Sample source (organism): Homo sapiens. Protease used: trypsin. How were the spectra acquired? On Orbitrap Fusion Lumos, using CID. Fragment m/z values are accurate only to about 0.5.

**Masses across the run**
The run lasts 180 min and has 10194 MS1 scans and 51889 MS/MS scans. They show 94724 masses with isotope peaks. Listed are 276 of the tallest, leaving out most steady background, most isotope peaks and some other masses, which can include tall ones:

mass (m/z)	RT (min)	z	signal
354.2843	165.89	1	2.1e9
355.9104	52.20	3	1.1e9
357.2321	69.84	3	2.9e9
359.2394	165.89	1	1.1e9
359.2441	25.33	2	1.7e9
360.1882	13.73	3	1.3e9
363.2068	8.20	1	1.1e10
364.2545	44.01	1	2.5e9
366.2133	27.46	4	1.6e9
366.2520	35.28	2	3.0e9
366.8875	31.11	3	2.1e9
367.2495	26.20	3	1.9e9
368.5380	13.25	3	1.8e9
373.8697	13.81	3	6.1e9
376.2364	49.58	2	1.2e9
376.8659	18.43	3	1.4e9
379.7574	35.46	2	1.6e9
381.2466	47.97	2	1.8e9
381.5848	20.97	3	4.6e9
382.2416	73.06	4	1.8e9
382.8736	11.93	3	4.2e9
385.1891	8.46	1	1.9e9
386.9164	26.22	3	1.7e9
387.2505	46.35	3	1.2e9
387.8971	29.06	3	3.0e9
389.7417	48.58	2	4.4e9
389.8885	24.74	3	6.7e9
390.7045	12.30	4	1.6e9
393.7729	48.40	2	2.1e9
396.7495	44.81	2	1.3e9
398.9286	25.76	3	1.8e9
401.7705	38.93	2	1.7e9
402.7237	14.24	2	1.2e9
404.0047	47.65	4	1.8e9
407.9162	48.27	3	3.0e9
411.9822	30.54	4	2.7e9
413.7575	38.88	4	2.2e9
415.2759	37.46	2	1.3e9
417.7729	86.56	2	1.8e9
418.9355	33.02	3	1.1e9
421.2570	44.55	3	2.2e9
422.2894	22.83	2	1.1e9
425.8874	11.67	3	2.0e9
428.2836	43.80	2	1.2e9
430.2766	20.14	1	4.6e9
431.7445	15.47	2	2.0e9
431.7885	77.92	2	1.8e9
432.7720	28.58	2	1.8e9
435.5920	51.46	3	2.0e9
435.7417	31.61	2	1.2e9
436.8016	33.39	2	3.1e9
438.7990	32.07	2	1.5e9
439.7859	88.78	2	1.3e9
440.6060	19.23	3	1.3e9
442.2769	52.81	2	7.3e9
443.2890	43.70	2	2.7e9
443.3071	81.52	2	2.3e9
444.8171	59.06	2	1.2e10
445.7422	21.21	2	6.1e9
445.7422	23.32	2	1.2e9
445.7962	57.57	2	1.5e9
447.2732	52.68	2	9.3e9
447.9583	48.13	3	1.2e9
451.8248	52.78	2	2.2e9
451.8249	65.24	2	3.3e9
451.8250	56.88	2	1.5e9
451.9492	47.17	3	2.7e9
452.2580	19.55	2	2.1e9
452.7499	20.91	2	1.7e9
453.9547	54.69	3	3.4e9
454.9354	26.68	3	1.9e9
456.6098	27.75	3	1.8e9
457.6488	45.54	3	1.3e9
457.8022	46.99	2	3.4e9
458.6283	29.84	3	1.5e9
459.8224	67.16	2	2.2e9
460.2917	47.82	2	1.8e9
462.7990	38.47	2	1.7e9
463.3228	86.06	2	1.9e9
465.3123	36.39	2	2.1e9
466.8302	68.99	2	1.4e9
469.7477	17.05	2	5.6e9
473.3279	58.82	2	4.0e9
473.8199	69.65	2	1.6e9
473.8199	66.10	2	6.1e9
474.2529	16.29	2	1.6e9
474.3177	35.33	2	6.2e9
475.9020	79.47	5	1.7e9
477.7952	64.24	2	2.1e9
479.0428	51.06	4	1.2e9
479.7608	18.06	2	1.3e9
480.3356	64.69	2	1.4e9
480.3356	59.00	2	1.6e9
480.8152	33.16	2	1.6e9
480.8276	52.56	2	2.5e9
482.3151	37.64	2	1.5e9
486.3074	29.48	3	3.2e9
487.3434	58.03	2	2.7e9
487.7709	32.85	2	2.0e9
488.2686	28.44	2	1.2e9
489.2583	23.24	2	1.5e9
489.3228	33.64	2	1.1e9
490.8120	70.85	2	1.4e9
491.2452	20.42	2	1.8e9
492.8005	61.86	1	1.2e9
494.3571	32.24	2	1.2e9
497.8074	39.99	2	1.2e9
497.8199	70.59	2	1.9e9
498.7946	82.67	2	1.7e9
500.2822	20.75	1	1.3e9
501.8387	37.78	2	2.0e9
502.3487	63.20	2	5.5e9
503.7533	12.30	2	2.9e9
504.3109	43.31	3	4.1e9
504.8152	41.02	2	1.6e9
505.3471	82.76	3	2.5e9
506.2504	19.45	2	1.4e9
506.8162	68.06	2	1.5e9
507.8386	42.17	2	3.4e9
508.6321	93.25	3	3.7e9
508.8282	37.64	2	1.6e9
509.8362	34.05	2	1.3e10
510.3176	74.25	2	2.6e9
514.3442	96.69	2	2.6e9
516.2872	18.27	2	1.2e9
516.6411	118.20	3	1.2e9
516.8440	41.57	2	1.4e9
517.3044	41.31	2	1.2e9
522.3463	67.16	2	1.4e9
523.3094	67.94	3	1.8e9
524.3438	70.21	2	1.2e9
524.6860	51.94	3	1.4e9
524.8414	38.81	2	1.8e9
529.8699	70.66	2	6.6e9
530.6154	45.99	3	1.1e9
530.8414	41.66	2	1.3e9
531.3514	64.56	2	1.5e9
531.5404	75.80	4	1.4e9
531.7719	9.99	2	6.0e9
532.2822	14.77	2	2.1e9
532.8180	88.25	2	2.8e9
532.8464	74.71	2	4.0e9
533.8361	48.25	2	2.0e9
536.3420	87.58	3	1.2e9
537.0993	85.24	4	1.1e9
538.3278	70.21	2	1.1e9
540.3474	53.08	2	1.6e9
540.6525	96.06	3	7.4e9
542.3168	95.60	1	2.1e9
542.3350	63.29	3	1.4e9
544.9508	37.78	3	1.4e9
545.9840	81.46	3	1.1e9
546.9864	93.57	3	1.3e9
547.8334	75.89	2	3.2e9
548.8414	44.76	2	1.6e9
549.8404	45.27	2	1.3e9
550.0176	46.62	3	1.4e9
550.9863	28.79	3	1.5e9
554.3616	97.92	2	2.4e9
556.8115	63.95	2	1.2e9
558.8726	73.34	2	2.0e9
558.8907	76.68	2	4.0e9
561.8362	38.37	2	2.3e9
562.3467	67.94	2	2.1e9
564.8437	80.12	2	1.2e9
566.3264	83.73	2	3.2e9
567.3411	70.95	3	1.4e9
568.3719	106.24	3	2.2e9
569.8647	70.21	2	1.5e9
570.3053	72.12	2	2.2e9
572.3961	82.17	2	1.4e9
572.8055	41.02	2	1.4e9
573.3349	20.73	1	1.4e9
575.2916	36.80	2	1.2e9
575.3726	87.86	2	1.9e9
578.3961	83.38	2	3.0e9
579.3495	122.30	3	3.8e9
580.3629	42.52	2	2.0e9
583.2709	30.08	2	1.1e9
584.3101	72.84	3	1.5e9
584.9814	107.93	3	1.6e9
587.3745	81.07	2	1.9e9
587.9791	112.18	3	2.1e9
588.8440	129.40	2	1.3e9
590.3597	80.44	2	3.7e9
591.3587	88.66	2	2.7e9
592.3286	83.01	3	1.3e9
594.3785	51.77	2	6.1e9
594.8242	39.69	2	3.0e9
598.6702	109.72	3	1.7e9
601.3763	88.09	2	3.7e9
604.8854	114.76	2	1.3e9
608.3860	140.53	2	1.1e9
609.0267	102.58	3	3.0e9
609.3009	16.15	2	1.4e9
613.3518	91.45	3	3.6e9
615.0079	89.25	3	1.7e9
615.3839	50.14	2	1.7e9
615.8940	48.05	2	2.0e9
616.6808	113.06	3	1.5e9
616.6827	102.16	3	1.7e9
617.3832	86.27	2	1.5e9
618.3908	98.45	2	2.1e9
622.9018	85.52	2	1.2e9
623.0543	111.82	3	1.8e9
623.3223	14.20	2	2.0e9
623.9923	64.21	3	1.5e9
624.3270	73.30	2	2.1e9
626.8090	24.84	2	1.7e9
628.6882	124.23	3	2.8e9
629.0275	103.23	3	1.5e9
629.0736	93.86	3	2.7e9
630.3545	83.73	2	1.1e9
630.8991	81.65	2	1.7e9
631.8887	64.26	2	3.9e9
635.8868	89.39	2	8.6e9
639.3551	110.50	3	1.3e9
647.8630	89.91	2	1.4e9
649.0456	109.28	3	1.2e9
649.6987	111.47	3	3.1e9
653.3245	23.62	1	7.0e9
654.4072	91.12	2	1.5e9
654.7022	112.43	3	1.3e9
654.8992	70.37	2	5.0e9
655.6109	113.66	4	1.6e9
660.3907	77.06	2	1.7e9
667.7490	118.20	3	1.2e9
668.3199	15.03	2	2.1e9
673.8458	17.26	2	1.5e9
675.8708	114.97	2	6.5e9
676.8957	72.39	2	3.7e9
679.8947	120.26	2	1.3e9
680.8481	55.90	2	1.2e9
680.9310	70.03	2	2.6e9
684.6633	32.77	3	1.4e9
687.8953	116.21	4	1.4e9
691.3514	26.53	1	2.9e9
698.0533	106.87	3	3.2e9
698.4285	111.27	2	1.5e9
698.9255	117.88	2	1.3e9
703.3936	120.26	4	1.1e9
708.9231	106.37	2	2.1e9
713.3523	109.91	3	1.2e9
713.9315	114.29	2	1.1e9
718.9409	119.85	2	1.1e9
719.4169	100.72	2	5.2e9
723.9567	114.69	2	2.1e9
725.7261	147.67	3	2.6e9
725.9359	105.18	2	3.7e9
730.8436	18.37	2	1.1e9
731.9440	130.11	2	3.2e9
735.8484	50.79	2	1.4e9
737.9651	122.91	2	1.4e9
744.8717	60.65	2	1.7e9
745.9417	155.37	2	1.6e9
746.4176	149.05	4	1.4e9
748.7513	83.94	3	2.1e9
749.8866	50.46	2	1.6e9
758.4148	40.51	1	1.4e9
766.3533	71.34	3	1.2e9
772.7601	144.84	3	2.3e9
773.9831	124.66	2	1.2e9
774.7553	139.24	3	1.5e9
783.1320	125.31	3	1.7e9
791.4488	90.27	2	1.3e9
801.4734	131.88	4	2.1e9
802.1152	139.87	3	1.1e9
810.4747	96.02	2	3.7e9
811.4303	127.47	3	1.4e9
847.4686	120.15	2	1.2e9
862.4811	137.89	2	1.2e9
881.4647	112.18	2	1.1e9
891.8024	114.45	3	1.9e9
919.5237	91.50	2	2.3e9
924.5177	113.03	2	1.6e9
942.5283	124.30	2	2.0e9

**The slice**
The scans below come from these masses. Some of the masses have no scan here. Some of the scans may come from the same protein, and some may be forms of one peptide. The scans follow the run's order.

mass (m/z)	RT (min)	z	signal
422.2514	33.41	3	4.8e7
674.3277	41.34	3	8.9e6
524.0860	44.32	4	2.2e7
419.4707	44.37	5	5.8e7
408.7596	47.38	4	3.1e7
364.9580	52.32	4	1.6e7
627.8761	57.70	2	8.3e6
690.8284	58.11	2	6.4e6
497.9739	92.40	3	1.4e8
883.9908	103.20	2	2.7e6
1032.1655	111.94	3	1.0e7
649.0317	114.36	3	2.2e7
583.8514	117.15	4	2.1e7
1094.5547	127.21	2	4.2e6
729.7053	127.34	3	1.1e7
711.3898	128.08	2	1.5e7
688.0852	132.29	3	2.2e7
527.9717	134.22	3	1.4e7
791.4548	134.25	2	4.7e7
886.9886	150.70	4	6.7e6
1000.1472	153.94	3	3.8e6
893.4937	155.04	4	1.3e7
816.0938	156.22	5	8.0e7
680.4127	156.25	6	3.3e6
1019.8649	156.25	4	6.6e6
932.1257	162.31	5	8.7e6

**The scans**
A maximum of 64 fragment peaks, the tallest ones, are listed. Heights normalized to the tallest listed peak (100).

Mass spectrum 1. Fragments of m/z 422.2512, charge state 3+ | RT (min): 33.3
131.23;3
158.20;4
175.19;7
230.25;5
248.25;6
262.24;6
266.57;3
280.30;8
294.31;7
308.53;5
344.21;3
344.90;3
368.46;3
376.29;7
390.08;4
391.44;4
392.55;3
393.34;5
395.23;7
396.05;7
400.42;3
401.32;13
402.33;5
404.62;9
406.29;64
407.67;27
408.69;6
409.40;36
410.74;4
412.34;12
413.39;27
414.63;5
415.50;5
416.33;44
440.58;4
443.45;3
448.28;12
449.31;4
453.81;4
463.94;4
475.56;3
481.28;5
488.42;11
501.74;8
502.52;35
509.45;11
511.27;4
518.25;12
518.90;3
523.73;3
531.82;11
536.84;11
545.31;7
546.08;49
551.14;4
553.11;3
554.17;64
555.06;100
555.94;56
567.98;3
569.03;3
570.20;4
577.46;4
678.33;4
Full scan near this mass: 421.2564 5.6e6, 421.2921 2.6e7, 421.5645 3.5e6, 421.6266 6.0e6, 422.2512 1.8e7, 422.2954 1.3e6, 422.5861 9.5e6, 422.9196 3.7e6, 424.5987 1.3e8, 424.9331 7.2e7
What each peak is: no ion series assigned
Top candidate: no confident match

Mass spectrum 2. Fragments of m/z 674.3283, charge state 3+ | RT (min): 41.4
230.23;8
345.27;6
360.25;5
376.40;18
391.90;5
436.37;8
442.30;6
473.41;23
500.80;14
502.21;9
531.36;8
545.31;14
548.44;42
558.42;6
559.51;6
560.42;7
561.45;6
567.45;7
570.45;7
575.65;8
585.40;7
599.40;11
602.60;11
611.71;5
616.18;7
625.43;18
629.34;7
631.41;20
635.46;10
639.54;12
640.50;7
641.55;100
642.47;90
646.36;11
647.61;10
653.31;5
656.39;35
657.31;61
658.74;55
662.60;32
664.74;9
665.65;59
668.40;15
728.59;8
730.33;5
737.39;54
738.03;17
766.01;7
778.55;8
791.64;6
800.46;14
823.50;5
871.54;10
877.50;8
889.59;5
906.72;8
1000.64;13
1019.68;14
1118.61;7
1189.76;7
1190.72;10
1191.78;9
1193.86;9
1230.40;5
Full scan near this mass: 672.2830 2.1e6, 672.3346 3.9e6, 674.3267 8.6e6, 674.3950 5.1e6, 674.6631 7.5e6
What each peak is: y1 376.40, b7++ 436.37, y2-H2O 473.41, b8++ 500.80, y3 548.44, b9++ 558.42, y9-H2O++ 602.60, prec-H2O+++ 668.40, b12-H2O++ 728.59, b12++ 737.39, b13++ 766.01, y5 791.64, b6 800.46, b14++ 823.50, b7 871.54, y6-NH3 889.59, b8 1000.64
Top candidate: (+229.16)-AETPTAAEDDNEGDK(+229.16) - 99%

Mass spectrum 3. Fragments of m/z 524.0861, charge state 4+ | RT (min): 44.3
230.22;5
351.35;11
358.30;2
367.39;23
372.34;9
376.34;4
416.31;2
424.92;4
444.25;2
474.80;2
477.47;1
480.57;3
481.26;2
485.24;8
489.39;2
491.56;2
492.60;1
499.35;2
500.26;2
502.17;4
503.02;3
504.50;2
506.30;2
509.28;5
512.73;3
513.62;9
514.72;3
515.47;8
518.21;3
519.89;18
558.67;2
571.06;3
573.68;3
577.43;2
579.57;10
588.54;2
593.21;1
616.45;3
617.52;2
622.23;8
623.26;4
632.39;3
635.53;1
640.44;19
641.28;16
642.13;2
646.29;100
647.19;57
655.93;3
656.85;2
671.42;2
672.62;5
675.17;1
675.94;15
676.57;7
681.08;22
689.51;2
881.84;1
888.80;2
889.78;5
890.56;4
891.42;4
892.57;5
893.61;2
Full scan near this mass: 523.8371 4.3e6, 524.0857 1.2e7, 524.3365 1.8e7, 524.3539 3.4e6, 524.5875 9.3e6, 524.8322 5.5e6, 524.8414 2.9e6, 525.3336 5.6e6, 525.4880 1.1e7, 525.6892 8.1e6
What each peak is: b2++ 372.34, y1 376.34, y3++ 424.92, prec-H2O++++ 519.89, y5++ 571.06, y7++ 675.94, b7++ 681.08
Top candidate: (+229.16)-K(+229.16)RPIYEDK(+229.16)K(+229.16) - 99%

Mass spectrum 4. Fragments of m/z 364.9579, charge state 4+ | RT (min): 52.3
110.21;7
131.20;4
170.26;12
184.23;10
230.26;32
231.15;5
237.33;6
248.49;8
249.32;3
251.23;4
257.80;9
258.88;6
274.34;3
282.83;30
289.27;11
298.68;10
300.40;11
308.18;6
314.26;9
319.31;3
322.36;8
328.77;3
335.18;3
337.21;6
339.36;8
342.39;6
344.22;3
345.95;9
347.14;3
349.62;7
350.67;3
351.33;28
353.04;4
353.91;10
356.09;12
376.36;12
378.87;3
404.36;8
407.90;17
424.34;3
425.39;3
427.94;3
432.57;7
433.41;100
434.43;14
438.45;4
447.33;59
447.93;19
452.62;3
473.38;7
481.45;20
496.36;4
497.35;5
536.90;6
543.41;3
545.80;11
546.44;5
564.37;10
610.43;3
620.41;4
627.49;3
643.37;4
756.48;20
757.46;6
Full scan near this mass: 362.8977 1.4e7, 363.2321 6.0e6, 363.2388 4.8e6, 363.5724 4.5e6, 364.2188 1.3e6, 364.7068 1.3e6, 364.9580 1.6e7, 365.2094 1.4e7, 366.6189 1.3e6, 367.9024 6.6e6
What each peak is: imm H 110.21, b1++ 184.23, y3++ 282.83, b5+++ 298.68, a1 339.36, y4++ 351.33, y1 376.36, b4++ 378.87, y5++ 407.90, y2 433.41, y2 isotope 434.43, b5++ 447.33, y6++ 481.45, b2 496.36, y7++ 545.80, y3 564.37, b3 643.37, b4 756.48, b4 isotope 757.46
Top candidate: (+229.16)-HEFIHMGK(+229.16) - 99%

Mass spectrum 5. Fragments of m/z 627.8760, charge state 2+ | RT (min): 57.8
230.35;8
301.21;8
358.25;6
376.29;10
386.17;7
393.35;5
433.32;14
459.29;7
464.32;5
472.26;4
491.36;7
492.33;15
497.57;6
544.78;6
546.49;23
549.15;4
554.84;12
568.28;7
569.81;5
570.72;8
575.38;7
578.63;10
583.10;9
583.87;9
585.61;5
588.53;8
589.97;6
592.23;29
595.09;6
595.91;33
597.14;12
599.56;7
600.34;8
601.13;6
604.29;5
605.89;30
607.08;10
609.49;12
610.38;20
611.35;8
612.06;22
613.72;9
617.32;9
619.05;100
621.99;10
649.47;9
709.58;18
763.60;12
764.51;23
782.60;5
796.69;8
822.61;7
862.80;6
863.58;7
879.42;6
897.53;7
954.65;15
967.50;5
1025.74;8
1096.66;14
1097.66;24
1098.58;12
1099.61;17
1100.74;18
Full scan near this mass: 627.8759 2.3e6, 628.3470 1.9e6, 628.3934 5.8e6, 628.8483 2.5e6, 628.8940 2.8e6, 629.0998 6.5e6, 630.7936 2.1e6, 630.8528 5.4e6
What each peak is: b1 301.21, b2 358.25, y1 376.29, y2 433.32, b3 459.29, y3 or b4 546.49, prec-H2O++ 619.05, y4 or b5 709.58, y5 796.69, b6 822.61, y6 897.53, y7 954.65
Top candidate: (+229.16)-AGTSYLGK(+229.16) - 99%

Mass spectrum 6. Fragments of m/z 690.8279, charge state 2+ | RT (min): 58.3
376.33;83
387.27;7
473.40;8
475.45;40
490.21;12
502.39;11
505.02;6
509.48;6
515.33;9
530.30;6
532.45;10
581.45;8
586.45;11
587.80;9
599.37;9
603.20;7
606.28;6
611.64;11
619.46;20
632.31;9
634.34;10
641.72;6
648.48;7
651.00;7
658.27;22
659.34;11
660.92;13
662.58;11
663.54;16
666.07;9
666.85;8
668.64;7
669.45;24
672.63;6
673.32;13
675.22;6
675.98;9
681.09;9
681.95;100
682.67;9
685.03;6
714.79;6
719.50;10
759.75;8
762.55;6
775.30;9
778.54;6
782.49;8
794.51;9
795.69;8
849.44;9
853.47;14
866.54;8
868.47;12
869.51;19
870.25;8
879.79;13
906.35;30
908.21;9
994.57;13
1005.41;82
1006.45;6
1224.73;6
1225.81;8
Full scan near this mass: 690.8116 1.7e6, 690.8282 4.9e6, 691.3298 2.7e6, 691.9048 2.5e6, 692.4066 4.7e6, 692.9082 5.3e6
What each peak is: no ion series assigned
Top candidate: unassigned

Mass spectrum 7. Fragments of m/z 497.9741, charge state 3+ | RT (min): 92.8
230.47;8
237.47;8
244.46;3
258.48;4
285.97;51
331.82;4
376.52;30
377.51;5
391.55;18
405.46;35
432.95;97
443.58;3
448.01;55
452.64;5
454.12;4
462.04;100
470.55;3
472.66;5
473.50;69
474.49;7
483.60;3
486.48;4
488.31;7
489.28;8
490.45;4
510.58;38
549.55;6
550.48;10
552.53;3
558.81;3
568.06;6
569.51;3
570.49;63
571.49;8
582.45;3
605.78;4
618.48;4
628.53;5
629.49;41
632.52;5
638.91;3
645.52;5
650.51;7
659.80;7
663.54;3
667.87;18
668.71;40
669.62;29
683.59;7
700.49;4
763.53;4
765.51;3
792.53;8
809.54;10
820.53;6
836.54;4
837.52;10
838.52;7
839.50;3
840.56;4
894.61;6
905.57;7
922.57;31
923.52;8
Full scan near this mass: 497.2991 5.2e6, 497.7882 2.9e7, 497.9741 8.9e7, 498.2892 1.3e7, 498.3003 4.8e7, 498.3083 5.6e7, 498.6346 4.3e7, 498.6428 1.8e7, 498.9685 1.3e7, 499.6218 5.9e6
What each peak is: y3++ 285.97, y1 376.52, y1 isotope 377.51, b4++ 405.46, b5++ 462.04, y2 473.50, y2 isotope 474.49, b6++ 510.58, y3 570.49, y3 isotope 571.49, y4 683.59, b4 809.54, b5 922.57, b5 isotope 923.52
Top candidate: (+229.16)-REFFLPPK(+229.16) - 99%

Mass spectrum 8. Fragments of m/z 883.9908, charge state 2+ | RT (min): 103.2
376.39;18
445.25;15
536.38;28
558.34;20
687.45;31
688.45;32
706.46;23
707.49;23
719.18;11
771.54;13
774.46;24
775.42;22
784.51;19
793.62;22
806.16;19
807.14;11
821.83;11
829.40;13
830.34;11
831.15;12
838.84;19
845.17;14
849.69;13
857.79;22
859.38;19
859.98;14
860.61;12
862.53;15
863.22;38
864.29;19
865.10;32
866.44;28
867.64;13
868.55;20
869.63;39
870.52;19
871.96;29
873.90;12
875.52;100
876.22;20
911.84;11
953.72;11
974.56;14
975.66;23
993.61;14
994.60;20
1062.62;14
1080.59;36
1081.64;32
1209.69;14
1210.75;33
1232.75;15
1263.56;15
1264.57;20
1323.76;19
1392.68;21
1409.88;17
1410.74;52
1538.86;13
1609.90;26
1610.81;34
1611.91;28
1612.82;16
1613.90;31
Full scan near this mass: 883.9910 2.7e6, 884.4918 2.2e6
What each peak is: y1 376.39, b2 445.25, y2 536.38, b3 558.34, b4 687.45, y4-H2O 688.45, y4 706.46, b5 774.46, y5 793.62, y6-H2O 862.53, b6-H2O 869.63, b7 974.56, y7 993.61, y8-H2O 1062.62, y8 1080.59, y9 1209.69, y11 1409.88
Top candidate: (+229.16)-QSLESLSSGLC(+57.02)K(+229.16) - 99%

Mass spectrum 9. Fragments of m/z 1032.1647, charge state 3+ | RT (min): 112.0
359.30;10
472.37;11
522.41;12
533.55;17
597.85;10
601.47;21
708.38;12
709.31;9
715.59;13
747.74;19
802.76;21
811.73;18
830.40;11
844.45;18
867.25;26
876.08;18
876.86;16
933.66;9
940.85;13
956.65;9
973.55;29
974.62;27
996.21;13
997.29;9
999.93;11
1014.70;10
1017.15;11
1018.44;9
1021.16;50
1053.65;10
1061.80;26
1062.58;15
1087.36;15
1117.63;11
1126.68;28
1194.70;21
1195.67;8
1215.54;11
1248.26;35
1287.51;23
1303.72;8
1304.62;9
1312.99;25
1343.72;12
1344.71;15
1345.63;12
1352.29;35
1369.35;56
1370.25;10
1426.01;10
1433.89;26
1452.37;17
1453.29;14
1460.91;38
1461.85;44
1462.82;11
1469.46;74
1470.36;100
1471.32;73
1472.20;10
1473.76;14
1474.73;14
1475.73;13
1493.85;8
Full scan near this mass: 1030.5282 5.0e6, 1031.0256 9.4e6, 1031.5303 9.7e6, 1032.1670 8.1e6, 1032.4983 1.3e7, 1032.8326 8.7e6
What each peak is: b1 359.30, b2 472.37, y4 522.41, y7++ 533.55, y8++ 597.85, b3 601.47, y6 708.38, b4 715.59, y11++ 747.74, y12++ 811.73, b5 844.45, y13++ 876.08, y14++ 940.85, b6 973.55, y16++ 1061.80, y8 1194.70, y8 isotope 1195.67, b8 1215.54, b18++ 1287.51, b9 1344.71, b9 isotope 1345.63, b21++ 1460.91, b10 1473.76, b10 isotope 1474.73, y11 1493.85
Top candidate: (+229.16)-ELENEENQEEQGLEEK(+229.16)GEEFAR - 99%

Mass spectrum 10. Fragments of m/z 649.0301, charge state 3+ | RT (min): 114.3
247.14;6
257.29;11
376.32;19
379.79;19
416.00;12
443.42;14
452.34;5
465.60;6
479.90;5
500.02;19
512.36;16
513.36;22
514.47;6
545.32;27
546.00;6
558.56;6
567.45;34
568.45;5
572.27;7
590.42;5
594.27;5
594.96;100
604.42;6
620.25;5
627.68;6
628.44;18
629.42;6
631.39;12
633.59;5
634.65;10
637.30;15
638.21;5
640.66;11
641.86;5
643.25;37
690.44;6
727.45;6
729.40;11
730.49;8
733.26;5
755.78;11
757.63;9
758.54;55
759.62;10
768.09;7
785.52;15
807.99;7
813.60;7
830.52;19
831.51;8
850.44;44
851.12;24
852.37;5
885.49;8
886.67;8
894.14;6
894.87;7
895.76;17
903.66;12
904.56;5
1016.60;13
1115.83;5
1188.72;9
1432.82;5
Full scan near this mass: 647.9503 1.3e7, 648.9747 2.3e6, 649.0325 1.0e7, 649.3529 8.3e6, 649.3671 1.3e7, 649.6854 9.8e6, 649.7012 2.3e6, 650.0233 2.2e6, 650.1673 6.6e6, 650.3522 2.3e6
What each peak is: y2++ 257.29, y1 376.32, y5++ 416.00, y6++ 465.60, b6-H2O++ 500.02, y2 513.36, y2 isotope 514.47, b7++ 558.56, y8++ 572.27, y3 628.44, y3 isotope 629.42, prec-H2O+++ 643.25, y10++ 727.45, y4 729.40, y11-H2O++ 768.09, b11++ 785.52, y5 830.52, y5 isotope 831.51, b5-H2O 885.49, b5 903.66, b5 isotope 904.56, b6 1016.60, b10 1432.82
Top candidate: (+229.16)-YVYFTIVTTDHK(+229.16) - 99%

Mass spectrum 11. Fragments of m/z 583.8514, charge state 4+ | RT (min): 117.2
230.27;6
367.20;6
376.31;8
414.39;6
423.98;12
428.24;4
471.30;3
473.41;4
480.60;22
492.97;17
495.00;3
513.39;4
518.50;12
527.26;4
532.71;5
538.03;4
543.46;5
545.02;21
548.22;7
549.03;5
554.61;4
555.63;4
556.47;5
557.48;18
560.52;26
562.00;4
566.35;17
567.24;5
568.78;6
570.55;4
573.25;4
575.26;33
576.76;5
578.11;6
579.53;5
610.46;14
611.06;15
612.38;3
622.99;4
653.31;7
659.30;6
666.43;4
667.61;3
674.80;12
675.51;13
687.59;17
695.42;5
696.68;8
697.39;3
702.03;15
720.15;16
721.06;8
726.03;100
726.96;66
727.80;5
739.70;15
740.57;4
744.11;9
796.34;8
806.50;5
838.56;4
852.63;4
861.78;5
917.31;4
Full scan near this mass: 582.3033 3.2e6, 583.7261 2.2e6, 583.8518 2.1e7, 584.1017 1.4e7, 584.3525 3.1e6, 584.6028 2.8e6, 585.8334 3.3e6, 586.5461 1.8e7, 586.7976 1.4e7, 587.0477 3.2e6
What each peak is: y1 376.31, y3++ 423.98, y4++ 480.60, b6++ 492.97, y5++ 545.02, b7++ 557.48, y6++ 610.46, b8++ 622.99, y7++ 674.80, b9++ 687.59, y8++ 739.70, b10++ 744.11, y10++ 852.63
Top candidate: (+229.16)-NRELLEEMEILK(+229.16)K(+229.16) - 99%

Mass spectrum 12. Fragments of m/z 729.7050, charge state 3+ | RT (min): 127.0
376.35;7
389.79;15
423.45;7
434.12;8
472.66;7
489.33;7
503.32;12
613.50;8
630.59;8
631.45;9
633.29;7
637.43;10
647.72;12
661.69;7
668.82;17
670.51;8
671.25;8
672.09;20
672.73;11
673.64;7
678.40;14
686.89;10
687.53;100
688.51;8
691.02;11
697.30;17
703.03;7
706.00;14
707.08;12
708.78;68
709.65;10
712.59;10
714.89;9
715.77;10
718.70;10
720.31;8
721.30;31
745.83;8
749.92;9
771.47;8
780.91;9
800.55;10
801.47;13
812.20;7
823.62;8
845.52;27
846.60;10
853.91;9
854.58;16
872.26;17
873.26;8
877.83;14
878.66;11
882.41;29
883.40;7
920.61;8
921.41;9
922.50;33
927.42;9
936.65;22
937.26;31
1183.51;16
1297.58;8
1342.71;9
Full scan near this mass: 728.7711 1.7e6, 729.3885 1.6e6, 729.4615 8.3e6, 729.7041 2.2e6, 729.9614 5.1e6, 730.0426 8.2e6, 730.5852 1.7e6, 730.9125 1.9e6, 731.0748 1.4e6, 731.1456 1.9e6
What each peak is: y3 434.12, y10++ 672.09, b9++ 691.02, y11++ 721.30, b5 845.52, b5 isotope 846.60, b12++ 877.83, y14++ 922.50, b13++ 927.42, y10 1342.71
Top candidate: (+229.16)-LFQQVPYQFC(+57.02)NVVC(+57.02)R - 40%

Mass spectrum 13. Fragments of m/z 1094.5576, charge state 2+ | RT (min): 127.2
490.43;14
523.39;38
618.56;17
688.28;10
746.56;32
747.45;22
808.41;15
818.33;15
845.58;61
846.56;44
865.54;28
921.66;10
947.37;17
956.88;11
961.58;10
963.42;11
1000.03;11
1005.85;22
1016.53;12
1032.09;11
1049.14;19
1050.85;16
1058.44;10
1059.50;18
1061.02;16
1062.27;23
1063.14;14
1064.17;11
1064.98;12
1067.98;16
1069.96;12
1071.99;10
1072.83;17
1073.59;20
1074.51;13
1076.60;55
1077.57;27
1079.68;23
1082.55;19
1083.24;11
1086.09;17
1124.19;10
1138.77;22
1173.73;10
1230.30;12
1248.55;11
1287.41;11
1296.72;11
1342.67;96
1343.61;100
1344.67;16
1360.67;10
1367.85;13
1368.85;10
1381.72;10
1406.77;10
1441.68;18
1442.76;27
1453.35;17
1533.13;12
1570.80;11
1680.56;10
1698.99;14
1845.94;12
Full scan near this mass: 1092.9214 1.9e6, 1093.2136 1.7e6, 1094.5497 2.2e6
What each peak is: b2 490.43, b3 618.56, b4 746.56, b5 845.58, y8 1082.55, y10 1342.67, y10 isotope 1343.61, y11 1441.68
Top candidate: (+229.16)-LFQQVPYQFC(+57.02)NVVC(+57.02)R picked at isotope +1 - 35%; else (+229.16)-LFQQ(+0.98)VPYQFC(+57.02)NVVC(+57.02)R - 20%

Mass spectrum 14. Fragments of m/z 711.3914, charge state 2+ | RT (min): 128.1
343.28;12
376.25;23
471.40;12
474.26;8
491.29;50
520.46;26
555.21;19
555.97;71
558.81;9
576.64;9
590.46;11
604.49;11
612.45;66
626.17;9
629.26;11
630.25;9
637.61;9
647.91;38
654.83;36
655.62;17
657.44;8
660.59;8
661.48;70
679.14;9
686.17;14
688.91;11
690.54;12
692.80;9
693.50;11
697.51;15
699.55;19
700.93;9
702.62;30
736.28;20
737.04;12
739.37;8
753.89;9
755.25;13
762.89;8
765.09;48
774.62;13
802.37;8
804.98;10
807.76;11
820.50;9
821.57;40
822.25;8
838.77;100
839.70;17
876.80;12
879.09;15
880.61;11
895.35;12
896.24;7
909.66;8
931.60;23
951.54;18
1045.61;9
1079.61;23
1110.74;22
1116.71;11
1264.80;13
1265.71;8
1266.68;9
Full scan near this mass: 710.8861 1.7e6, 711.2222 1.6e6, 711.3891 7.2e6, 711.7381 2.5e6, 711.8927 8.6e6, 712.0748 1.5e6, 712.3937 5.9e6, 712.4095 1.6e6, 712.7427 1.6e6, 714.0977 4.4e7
What each peak is: b1 343.28, b2 471.40, y4-NH3 474.26, y4 491.29, prec-H2O++ 702.62, y7 880.61, b6 931.60, y8 951.54, b7 1045.61, y9 1079.61, b8 1116.71
Top candidate: (+229.16)-IQALFENAMR - 90%

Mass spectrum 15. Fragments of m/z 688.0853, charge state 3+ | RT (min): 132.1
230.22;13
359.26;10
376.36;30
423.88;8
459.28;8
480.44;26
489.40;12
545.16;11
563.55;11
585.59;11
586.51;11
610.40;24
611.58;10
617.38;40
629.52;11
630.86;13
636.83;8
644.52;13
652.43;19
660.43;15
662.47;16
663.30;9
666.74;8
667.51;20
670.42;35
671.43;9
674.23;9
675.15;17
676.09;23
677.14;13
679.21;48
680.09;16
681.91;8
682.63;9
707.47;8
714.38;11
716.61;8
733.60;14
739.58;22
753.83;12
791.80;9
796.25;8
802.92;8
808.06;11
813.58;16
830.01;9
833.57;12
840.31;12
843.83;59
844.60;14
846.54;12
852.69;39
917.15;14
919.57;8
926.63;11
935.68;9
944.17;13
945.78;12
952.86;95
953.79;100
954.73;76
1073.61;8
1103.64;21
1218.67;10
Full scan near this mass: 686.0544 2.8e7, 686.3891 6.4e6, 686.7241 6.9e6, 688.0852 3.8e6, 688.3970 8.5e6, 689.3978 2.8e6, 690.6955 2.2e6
Compared with scan 11, the neutral mass is about 270.14 Da lighter. Recurring here: scan 11's y1, y3++, y4++, y5++, y6++, y7++, y8++ and y10++.
What each peak is: b1 359.26, y1 376.36, y3++ 423.88, y4++ 480.44, y5++ 545.16, b3 585.59, y6++ 610.40, y7++ 675.15, b4 714.38, y2-NH3 716.61, y2 733.60, y8++ 739.58, y9++ 796.25, y3 846.54, y10++ 852.69, b7 1103.64
Top candidate: (+229.16)-ELLEEMEILK(+229.16)K(+229.16) - 99%

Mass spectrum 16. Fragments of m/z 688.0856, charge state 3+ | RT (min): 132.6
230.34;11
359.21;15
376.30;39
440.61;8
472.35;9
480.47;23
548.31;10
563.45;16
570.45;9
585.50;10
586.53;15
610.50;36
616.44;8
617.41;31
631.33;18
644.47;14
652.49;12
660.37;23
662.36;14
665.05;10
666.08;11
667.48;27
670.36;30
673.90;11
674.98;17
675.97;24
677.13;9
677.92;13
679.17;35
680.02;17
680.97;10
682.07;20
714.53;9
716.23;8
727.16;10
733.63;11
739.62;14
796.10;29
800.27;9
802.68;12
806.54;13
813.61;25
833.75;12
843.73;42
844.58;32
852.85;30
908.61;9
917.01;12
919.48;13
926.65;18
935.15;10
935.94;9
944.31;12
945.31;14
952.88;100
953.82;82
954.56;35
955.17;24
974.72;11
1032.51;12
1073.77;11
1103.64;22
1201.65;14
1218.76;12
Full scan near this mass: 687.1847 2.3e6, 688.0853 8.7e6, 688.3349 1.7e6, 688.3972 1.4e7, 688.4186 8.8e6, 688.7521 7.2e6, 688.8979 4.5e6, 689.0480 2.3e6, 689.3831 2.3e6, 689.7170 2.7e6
The same precursor as scan 15. Shared peaks include scan 15's y1, y2, y4++, y6++, y7++, y8++, y9++ and y10++.
What each peak is: b1 359.21, y1 376.30, b2 472.35, y4++ 480.47, b3 585.50, y6++ 610.50, y7++ 674.98, b4 714.53, y2 733.63, y8++ 739.62, y9++ 796.10, y10++ 852.85, b6 974.72, b7 1103.64
Top candidate: (+229.16)-ELLEEMEILK(+229.16)K(+229.16) - 99%

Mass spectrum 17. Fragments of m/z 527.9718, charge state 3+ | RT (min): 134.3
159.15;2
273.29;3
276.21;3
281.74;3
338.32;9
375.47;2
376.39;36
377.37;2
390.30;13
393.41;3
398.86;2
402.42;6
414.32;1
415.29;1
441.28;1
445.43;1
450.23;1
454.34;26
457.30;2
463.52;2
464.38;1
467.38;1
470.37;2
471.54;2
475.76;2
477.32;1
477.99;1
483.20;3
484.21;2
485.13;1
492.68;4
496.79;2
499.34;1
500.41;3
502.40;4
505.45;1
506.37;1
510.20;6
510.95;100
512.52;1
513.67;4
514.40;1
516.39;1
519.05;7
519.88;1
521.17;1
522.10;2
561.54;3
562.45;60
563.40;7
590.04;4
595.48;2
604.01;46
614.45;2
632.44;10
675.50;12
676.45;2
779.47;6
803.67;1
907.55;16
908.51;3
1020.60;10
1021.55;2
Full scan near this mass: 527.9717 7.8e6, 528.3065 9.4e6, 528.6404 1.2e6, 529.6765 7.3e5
What each peak is: imm W 159.15, y2++ 281.74, y3++ 338.32, y1 376.39, y1 isotope 377.37, b5++ 390.30, y4++ 402.42, b6++ 454.34, b7++ 510.95, y2 562.45, y2 isotope 563.40, b8++ 604.01, b4 632.44, y3 675.50, y3 isotope 676.45, b5 779.47, b6 907.55, b6 isotope 908.51, b7 1020.60, b7 isotope 1021.55
Top candidate: (+229.16)-SDSLFQLWK(+229.16) - 99%

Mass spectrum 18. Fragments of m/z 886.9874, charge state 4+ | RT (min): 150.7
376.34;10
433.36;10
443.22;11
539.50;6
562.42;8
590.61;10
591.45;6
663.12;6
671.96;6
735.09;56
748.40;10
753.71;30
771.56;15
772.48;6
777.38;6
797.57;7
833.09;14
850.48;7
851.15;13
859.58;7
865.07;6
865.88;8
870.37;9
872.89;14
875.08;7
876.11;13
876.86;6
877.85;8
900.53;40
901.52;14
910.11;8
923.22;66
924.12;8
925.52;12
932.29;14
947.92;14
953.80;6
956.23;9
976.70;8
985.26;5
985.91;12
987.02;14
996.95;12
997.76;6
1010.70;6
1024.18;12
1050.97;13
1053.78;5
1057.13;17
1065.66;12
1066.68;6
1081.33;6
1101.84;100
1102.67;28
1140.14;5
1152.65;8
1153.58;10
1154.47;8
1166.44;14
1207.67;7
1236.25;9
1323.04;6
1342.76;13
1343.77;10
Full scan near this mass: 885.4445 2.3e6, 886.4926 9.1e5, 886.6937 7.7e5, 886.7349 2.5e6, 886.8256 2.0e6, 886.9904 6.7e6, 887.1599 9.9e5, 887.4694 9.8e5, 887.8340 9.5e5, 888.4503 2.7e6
What each peak is: b3-H2O 539.50, y18+++ 735.09, b5 771.56, b5 isotope 772.48, b6 900.53, b6 isotope 901.52, y15++ 923.22, y23+++ or b15-H2O++ 925.52, y16++ or y25+++ 996.95, y18++ 1101.84, y19++ 1166.44, y22++ 1323.04, b10 1342.76, b10 isotope 1343.77
Top candidate: (+229.16)-LDVTIEPSEEPLFPADELYGIVGANLK(+229.16)R picked at isotope +1 - 70%; else (+229.16)-LDVTIEPSEEPLFPADELYGIVGAN(+0.98)LK(+229.16)R - 10%

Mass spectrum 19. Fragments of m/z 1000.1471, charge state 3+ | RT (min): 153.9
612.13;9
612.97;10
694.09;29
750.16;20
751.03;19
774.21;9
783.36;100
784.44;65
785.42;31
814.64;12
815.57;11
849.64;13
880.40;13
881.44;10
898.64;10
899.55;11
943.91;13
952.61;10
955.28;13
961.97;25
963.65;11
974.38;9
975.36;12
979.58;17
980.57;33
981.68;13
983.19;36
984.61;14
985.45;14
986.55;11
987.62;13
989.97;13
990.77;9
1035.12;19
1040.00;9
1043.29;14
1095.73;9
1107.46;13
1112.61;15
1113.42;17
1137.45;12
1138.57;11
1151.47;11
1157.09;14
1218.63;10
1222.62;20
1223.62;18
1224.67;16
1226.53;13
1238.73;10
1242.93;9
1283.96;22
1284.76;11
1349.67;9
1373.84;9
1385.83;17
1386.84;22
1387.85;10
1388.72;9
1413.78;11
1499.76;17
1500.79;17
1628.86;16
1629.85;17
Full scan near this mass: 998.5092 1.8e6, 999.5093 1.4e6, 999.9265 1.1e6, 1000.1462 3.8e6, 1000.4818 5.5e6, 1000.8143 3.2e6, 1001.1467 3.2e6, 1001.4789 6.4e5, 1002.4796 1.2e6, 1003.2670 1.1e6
What each peak is: y6 783.36, y6 isotope 784.44, b11++ 814.64, b13++ 943.91, b6 979.58, y8 983.19, b7 1107.46, y9 1112.61, b17++ 1157.09, b8 1222.62, b8 isotope 1223.62, b9 1385.83, y12 1500.79
Top candidate: (+229.16)-LLTC(+57.02)YVQDYLEC(+57.02)VESLPHDMQR - 90%

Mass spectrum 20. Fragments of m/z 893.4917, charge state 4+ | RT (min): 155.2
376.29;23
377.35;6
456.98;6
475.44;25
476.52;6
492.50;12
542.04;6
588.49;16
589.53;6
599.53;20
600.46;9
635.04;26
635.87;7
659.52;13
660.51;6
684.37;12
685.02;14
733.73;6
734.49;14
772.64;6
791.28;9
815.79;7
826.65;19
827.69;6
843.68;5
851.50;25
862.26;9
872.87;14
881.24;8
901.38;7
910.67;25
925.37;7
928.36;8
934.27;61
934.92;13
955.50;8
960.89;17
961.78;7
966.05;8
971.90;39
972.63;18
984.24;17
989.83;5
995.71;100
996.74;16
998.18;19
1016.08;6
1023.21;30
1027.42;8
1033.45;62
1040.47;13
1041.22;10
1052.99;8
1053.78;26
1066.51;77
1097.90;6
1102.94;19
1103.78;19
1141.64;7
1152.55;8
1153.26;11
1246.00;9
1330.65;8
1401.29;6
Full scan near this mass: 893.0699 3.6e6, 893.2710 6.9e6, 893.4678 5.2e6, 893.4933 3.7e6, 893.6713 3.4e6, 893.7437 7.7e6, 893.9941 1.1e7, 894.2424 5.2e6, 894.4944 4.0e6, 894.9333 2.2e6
What each peak is: y1 376.29, y1 isotope 377.35, b6++ 456.98, y2 475.44, y2 isotope 476.52, b7++ 492.50, b8++ 542.04, y3 588.49, y3 isotope 589.53, b9++ 599.53, b10++ or y17-H2O+++ 635.04, y4 659.52, y4 isotope 660.51, b11++ 684.37, y5 772.64, b13++ 791.28, b14++ or y6-NH3 826.65, y6 843.68, b15++ 862.26, b24+++ 872.87, y16++ 925.37, b26+++ 934.27, y17++ 960.89, b27+++ 971.90, b19++ 1097.90, y20++ 1102.94, y21++ 1152.55, y25++ 1330.65
Top candidate: (+229.16)-DDLTTHAVDAVVNAANEDLLHGGGLALALVK(+229.16) - 99%

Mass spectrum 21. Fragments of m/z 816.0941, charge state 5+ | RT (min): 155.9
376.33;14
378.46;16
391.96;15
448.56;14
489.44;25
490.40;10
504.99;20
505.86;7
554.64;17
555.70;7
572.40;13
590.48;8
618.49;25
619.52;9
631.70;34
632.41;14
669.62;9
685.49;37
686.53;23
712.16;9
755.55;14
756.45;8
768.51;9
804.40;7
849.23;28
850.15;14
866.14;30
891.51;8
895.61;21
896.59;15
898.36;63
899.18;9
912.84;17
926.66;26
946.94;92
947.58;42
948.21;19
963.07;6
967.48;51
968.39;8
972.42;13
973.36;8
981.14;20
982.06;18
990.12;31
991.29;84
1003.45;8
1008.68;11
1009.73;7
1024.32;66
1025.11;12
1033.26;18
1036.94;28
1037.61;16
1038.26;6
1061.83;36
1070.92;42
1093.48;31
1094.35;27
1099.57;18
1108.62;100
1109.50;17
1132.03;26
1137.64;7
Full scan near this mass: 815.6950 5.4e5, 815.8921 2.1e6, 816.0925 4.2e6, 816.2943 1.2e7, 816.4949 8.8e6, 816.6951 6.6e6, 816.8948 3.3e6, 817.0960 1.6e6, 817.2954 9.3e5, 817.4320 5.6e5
What each peak is: y1 376.33, y4++ 378.46, y2 489.44, y2 isotope 490.40, b4 572.40, y3 618.49, y3 isotope 619.52, b5 685.49, y4 755.55, y4 isotope 756.45, b7 895.61, b7 isotope 896.59, y11++ 898.36, y17+++ 912.84, b14-H2O++ 963.07, b14++ 972.42, y13++ 1003.45, b8 1008.68, b8 isotope 1009.73, b15++ 1036.94, b16++ 1093.48
Top candidate: (+229.16)-TLAGLPLLVAYK(+229.16)EDEIPVLK(+229.16)DELIHELK(+229.16) - 99%

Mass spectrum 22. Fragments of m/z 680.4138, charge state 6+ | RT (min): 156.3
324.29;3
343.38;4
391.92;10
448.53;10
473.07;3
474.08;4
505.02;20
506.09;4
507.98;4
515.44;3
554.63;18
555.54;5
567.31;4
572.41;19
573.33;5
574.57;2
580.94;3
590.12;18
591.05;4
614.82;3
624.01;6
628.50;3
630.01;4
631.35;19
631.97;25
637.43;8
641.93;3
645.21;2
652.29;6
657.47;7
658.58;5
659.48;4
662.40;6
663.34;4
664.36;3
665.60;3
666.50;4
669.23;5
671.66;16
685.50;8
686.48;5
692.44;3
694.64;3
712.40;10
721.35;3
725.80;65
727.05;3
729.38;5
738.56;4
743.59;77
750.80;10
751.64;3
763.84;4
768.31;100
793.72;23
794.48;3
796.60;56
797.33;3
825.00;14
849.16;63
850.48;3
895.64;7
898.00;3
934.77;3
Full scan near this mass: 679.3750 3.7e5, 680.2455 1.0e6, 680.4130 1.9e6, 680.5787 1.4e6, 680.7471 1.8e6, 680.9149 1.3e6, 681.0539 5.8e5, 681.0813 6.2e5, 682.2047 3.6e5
What each peak is: b6++ 391.92, b7++ 448.53, b8++ 505.02, b3 515.44, b9++ or b4-H2O 554.63, b4 572.41, b4 isotope 573.33, b10++ 590.12, b11++ 671.66, b5 685.50, y14+++ 712.40, y15+++ 750.80, y16+++ 793.72, b7 895.64
Top candidate: (+229.16)-TLAGLPLLVAYK(+229.16)EDEIPVLK(+229.16)DELIHELK(+229.16) picked at isotope +1 - 70%

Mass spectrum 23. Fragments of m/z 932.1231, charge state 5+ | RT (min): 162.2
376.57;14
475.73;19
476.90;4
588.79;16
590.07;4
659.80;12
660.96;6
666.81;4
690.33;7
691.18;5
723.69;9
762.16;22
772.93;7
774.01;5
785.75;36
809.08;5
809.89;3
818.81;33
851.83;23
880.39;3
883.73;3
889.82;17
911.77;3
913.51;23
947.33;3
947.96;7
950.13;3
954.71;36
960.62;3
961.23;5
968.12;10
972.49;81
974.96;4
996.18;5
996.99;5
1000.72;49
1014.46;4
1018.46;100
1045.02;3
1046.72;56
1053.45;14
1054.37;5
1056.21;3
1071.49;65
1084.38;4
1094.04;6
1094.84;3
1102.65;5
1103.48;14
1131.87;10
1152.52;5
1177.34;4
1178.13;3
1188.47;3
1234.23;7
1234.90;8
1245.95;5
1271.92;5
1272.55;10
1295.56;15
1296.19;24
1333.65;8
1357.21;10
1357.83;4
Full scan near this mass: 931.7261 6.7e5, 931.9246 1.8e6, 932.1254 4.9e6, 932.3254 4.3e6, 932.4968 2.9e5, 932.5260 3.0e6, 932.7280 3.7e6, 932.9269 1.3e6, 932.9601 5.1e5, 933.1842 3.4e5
Against scan 20, the neutral mass is about 1085.64 Da heavier. The peaks in common include scan 20's y1, y2, y3, y4 and y5. Moved by the same mass, divided by the ion's charge: scan 20's b8++ to 1084.38 (b15++ here).
What each peak is: y1 376.57, y2 475.73, y2 isotope 476.90, y3 588.79, y4 659.80, y4 isotope 660.96, y5 772.93, b11++ 880.39, b20+++ 889.82, b21+++ 913.51, b15++ 1084.38, y20++ 1103.48, b27+++ 1131.87, y22++ 1188.47, y23++ 1245.95, y24++ 1295.56, b34+++ or b20++ 1333.65
Top candidate: (+229.16)-IELSVWK(+229.16)DDLTTHAVDAVVN(+0.98)AANEDLLHGGGLALALVK(+229.16) - 65%; else (+229.16)-IELSVWK(+229.16)DDLTTHAVDAVVNAANEDLLHGGGLALALVK(+229.16) picked at isotope +1 - 10%; else (+229.16)-IELSVWK(+229.16)DDLTTHAVDAVVNAAN(+0.98)EDLLHGGGLALALVK(+229.16) - 5%

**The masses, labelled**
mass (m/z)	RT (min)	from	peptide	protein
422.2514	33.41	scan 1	unassigned	-
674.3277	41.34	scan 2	(+229.16)-AETPTAAEDDNEGDK(+229.16)	EIF5B
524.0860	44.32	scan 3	(+229.16)-K(+229.16)RPIYEDK(+229.16)K(+229.16)	EIF5B
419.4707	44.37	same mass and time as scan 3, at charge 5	(+229.16)-K(+229.16)RPIYEDK(+229.16)K(+229.16)	EIF5B
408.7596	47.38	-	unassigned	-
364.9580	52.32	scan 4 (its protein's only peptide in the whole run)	(+229.16)-HEFIHMGK(+229.16)	ZNF93 (rests on one peptide)
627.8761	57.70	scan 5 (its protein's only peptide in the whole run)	(+229.16)-AGTSYLGK(+229.16)	PLEKHM2 (rests on one peptide)
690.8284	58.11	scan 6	unassigned	-
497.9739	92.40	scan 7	(+229.16)-REFFLPPK(+229.16)	MYOF
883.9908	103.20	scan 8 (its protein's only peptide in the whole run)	(+229.16)-QSLESLSSGLC(+57.02)K(+229.16)	KDM3B (rests on one peptide)
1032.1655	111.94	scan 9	(+229.16)-ELENEENQEEQGLEEK(+229.16)GEEFAR	FAM114A1
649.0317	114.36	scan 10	(+229.16)-YVYFTIVTTDHK(+229.16)	PHLDA2
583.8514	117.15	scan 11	(+229.16)-NRELLEEMEILK(+229.16)K(+229.16)	CDC42BPB
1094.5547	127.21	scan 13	(+229.16)-LFQQVPYQFC(+57.02)NVVC(+57.02)R picked at isotope +1 (only a guess)	PARP9, if the peptide is right
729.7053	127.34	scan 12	(+229.16)-LFQQVPYQFC(+57.02)NVVC(+57.02)R (only a guess)	PARP9, if the peptide is right
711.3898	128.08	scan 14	(+229.16)-IQALFENAMR	NRDE2
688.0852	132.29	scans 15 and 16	(+229.16)-ELLEEMEILK(+229.16)K(+229.16)	CDC42BPB
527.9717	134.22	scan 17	(+229.16)-SDSLFQLWK(+229.16)	PHLDA2
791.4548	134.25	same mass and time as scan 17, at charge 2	(+229.16)-SDSLFQLWK(+229.16)	PHLDA2
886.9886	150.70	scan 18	(+229.16)-LDVTIEPSEEPLFPADELYGIVGANLK(+229.16)R picked at isotope +1 (uncertain)	MCCC2
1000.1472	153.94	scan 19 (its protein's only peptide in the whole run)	(+229.16)-LLTC(+57.02)YVQDYLEC(+57.02)VESLPHDMQR	ING2 (rests on one peptide)
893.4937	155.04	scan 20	(+229.16)-DDLTTHAVDAVVNAANEDLLHGGGLALALVK(+229.16)	PARP9
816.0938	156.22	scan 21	(+229.16)-TLAGLPLLVAYK(+229.16)EDEIPVLK(+229.16)DELIHELK(+229.16)	EIF5B
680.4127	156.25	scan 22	(+229.16)-TLAGLPLLVAYK(+229.16)EDEIPVLK(+229.16)DELIHELK(+229.16) picked at isotope +1 (uncertain)	EIF5B, if the peptide is right
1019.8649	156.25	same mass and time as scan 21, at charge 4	(+229.16)-TLAGLPLLVAYK(+229.16)EDEIPVLK(+229.16)DELIHELK(+229.16)	EIF5B
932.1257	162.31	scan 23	(+229.16)-IELSVWK(+229.16)DDLTTHAVDAVVN(+0.98)AANEDLLHGGGLALALVK(+229.16) (uncertain)	PARP9, if the peptide is right

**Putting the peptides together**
- Scans 2, 3 and 21: 3 peptides of Eukaryotic translation initiation factor 5B (EIF5B, O60841). These scans cover residues 299-313, 442-450 and 941-968 of its 1220 residues. Scan 22 may belong here too.
- Scans 10 and 17: 2 peptides of Pleckstrin homology-like domain family A member 2 (PHLDA2, Q53GA4). These scans cover residues 17-25 and 67-78 of its 152 residues.
- Scans 11, 15 and 16: 2 peptides of Serine/threonine-protein kinase MRCK beta (CDC42BPB, Q9Y5S2). These scans cover residues 918-930 of its 1711 residues.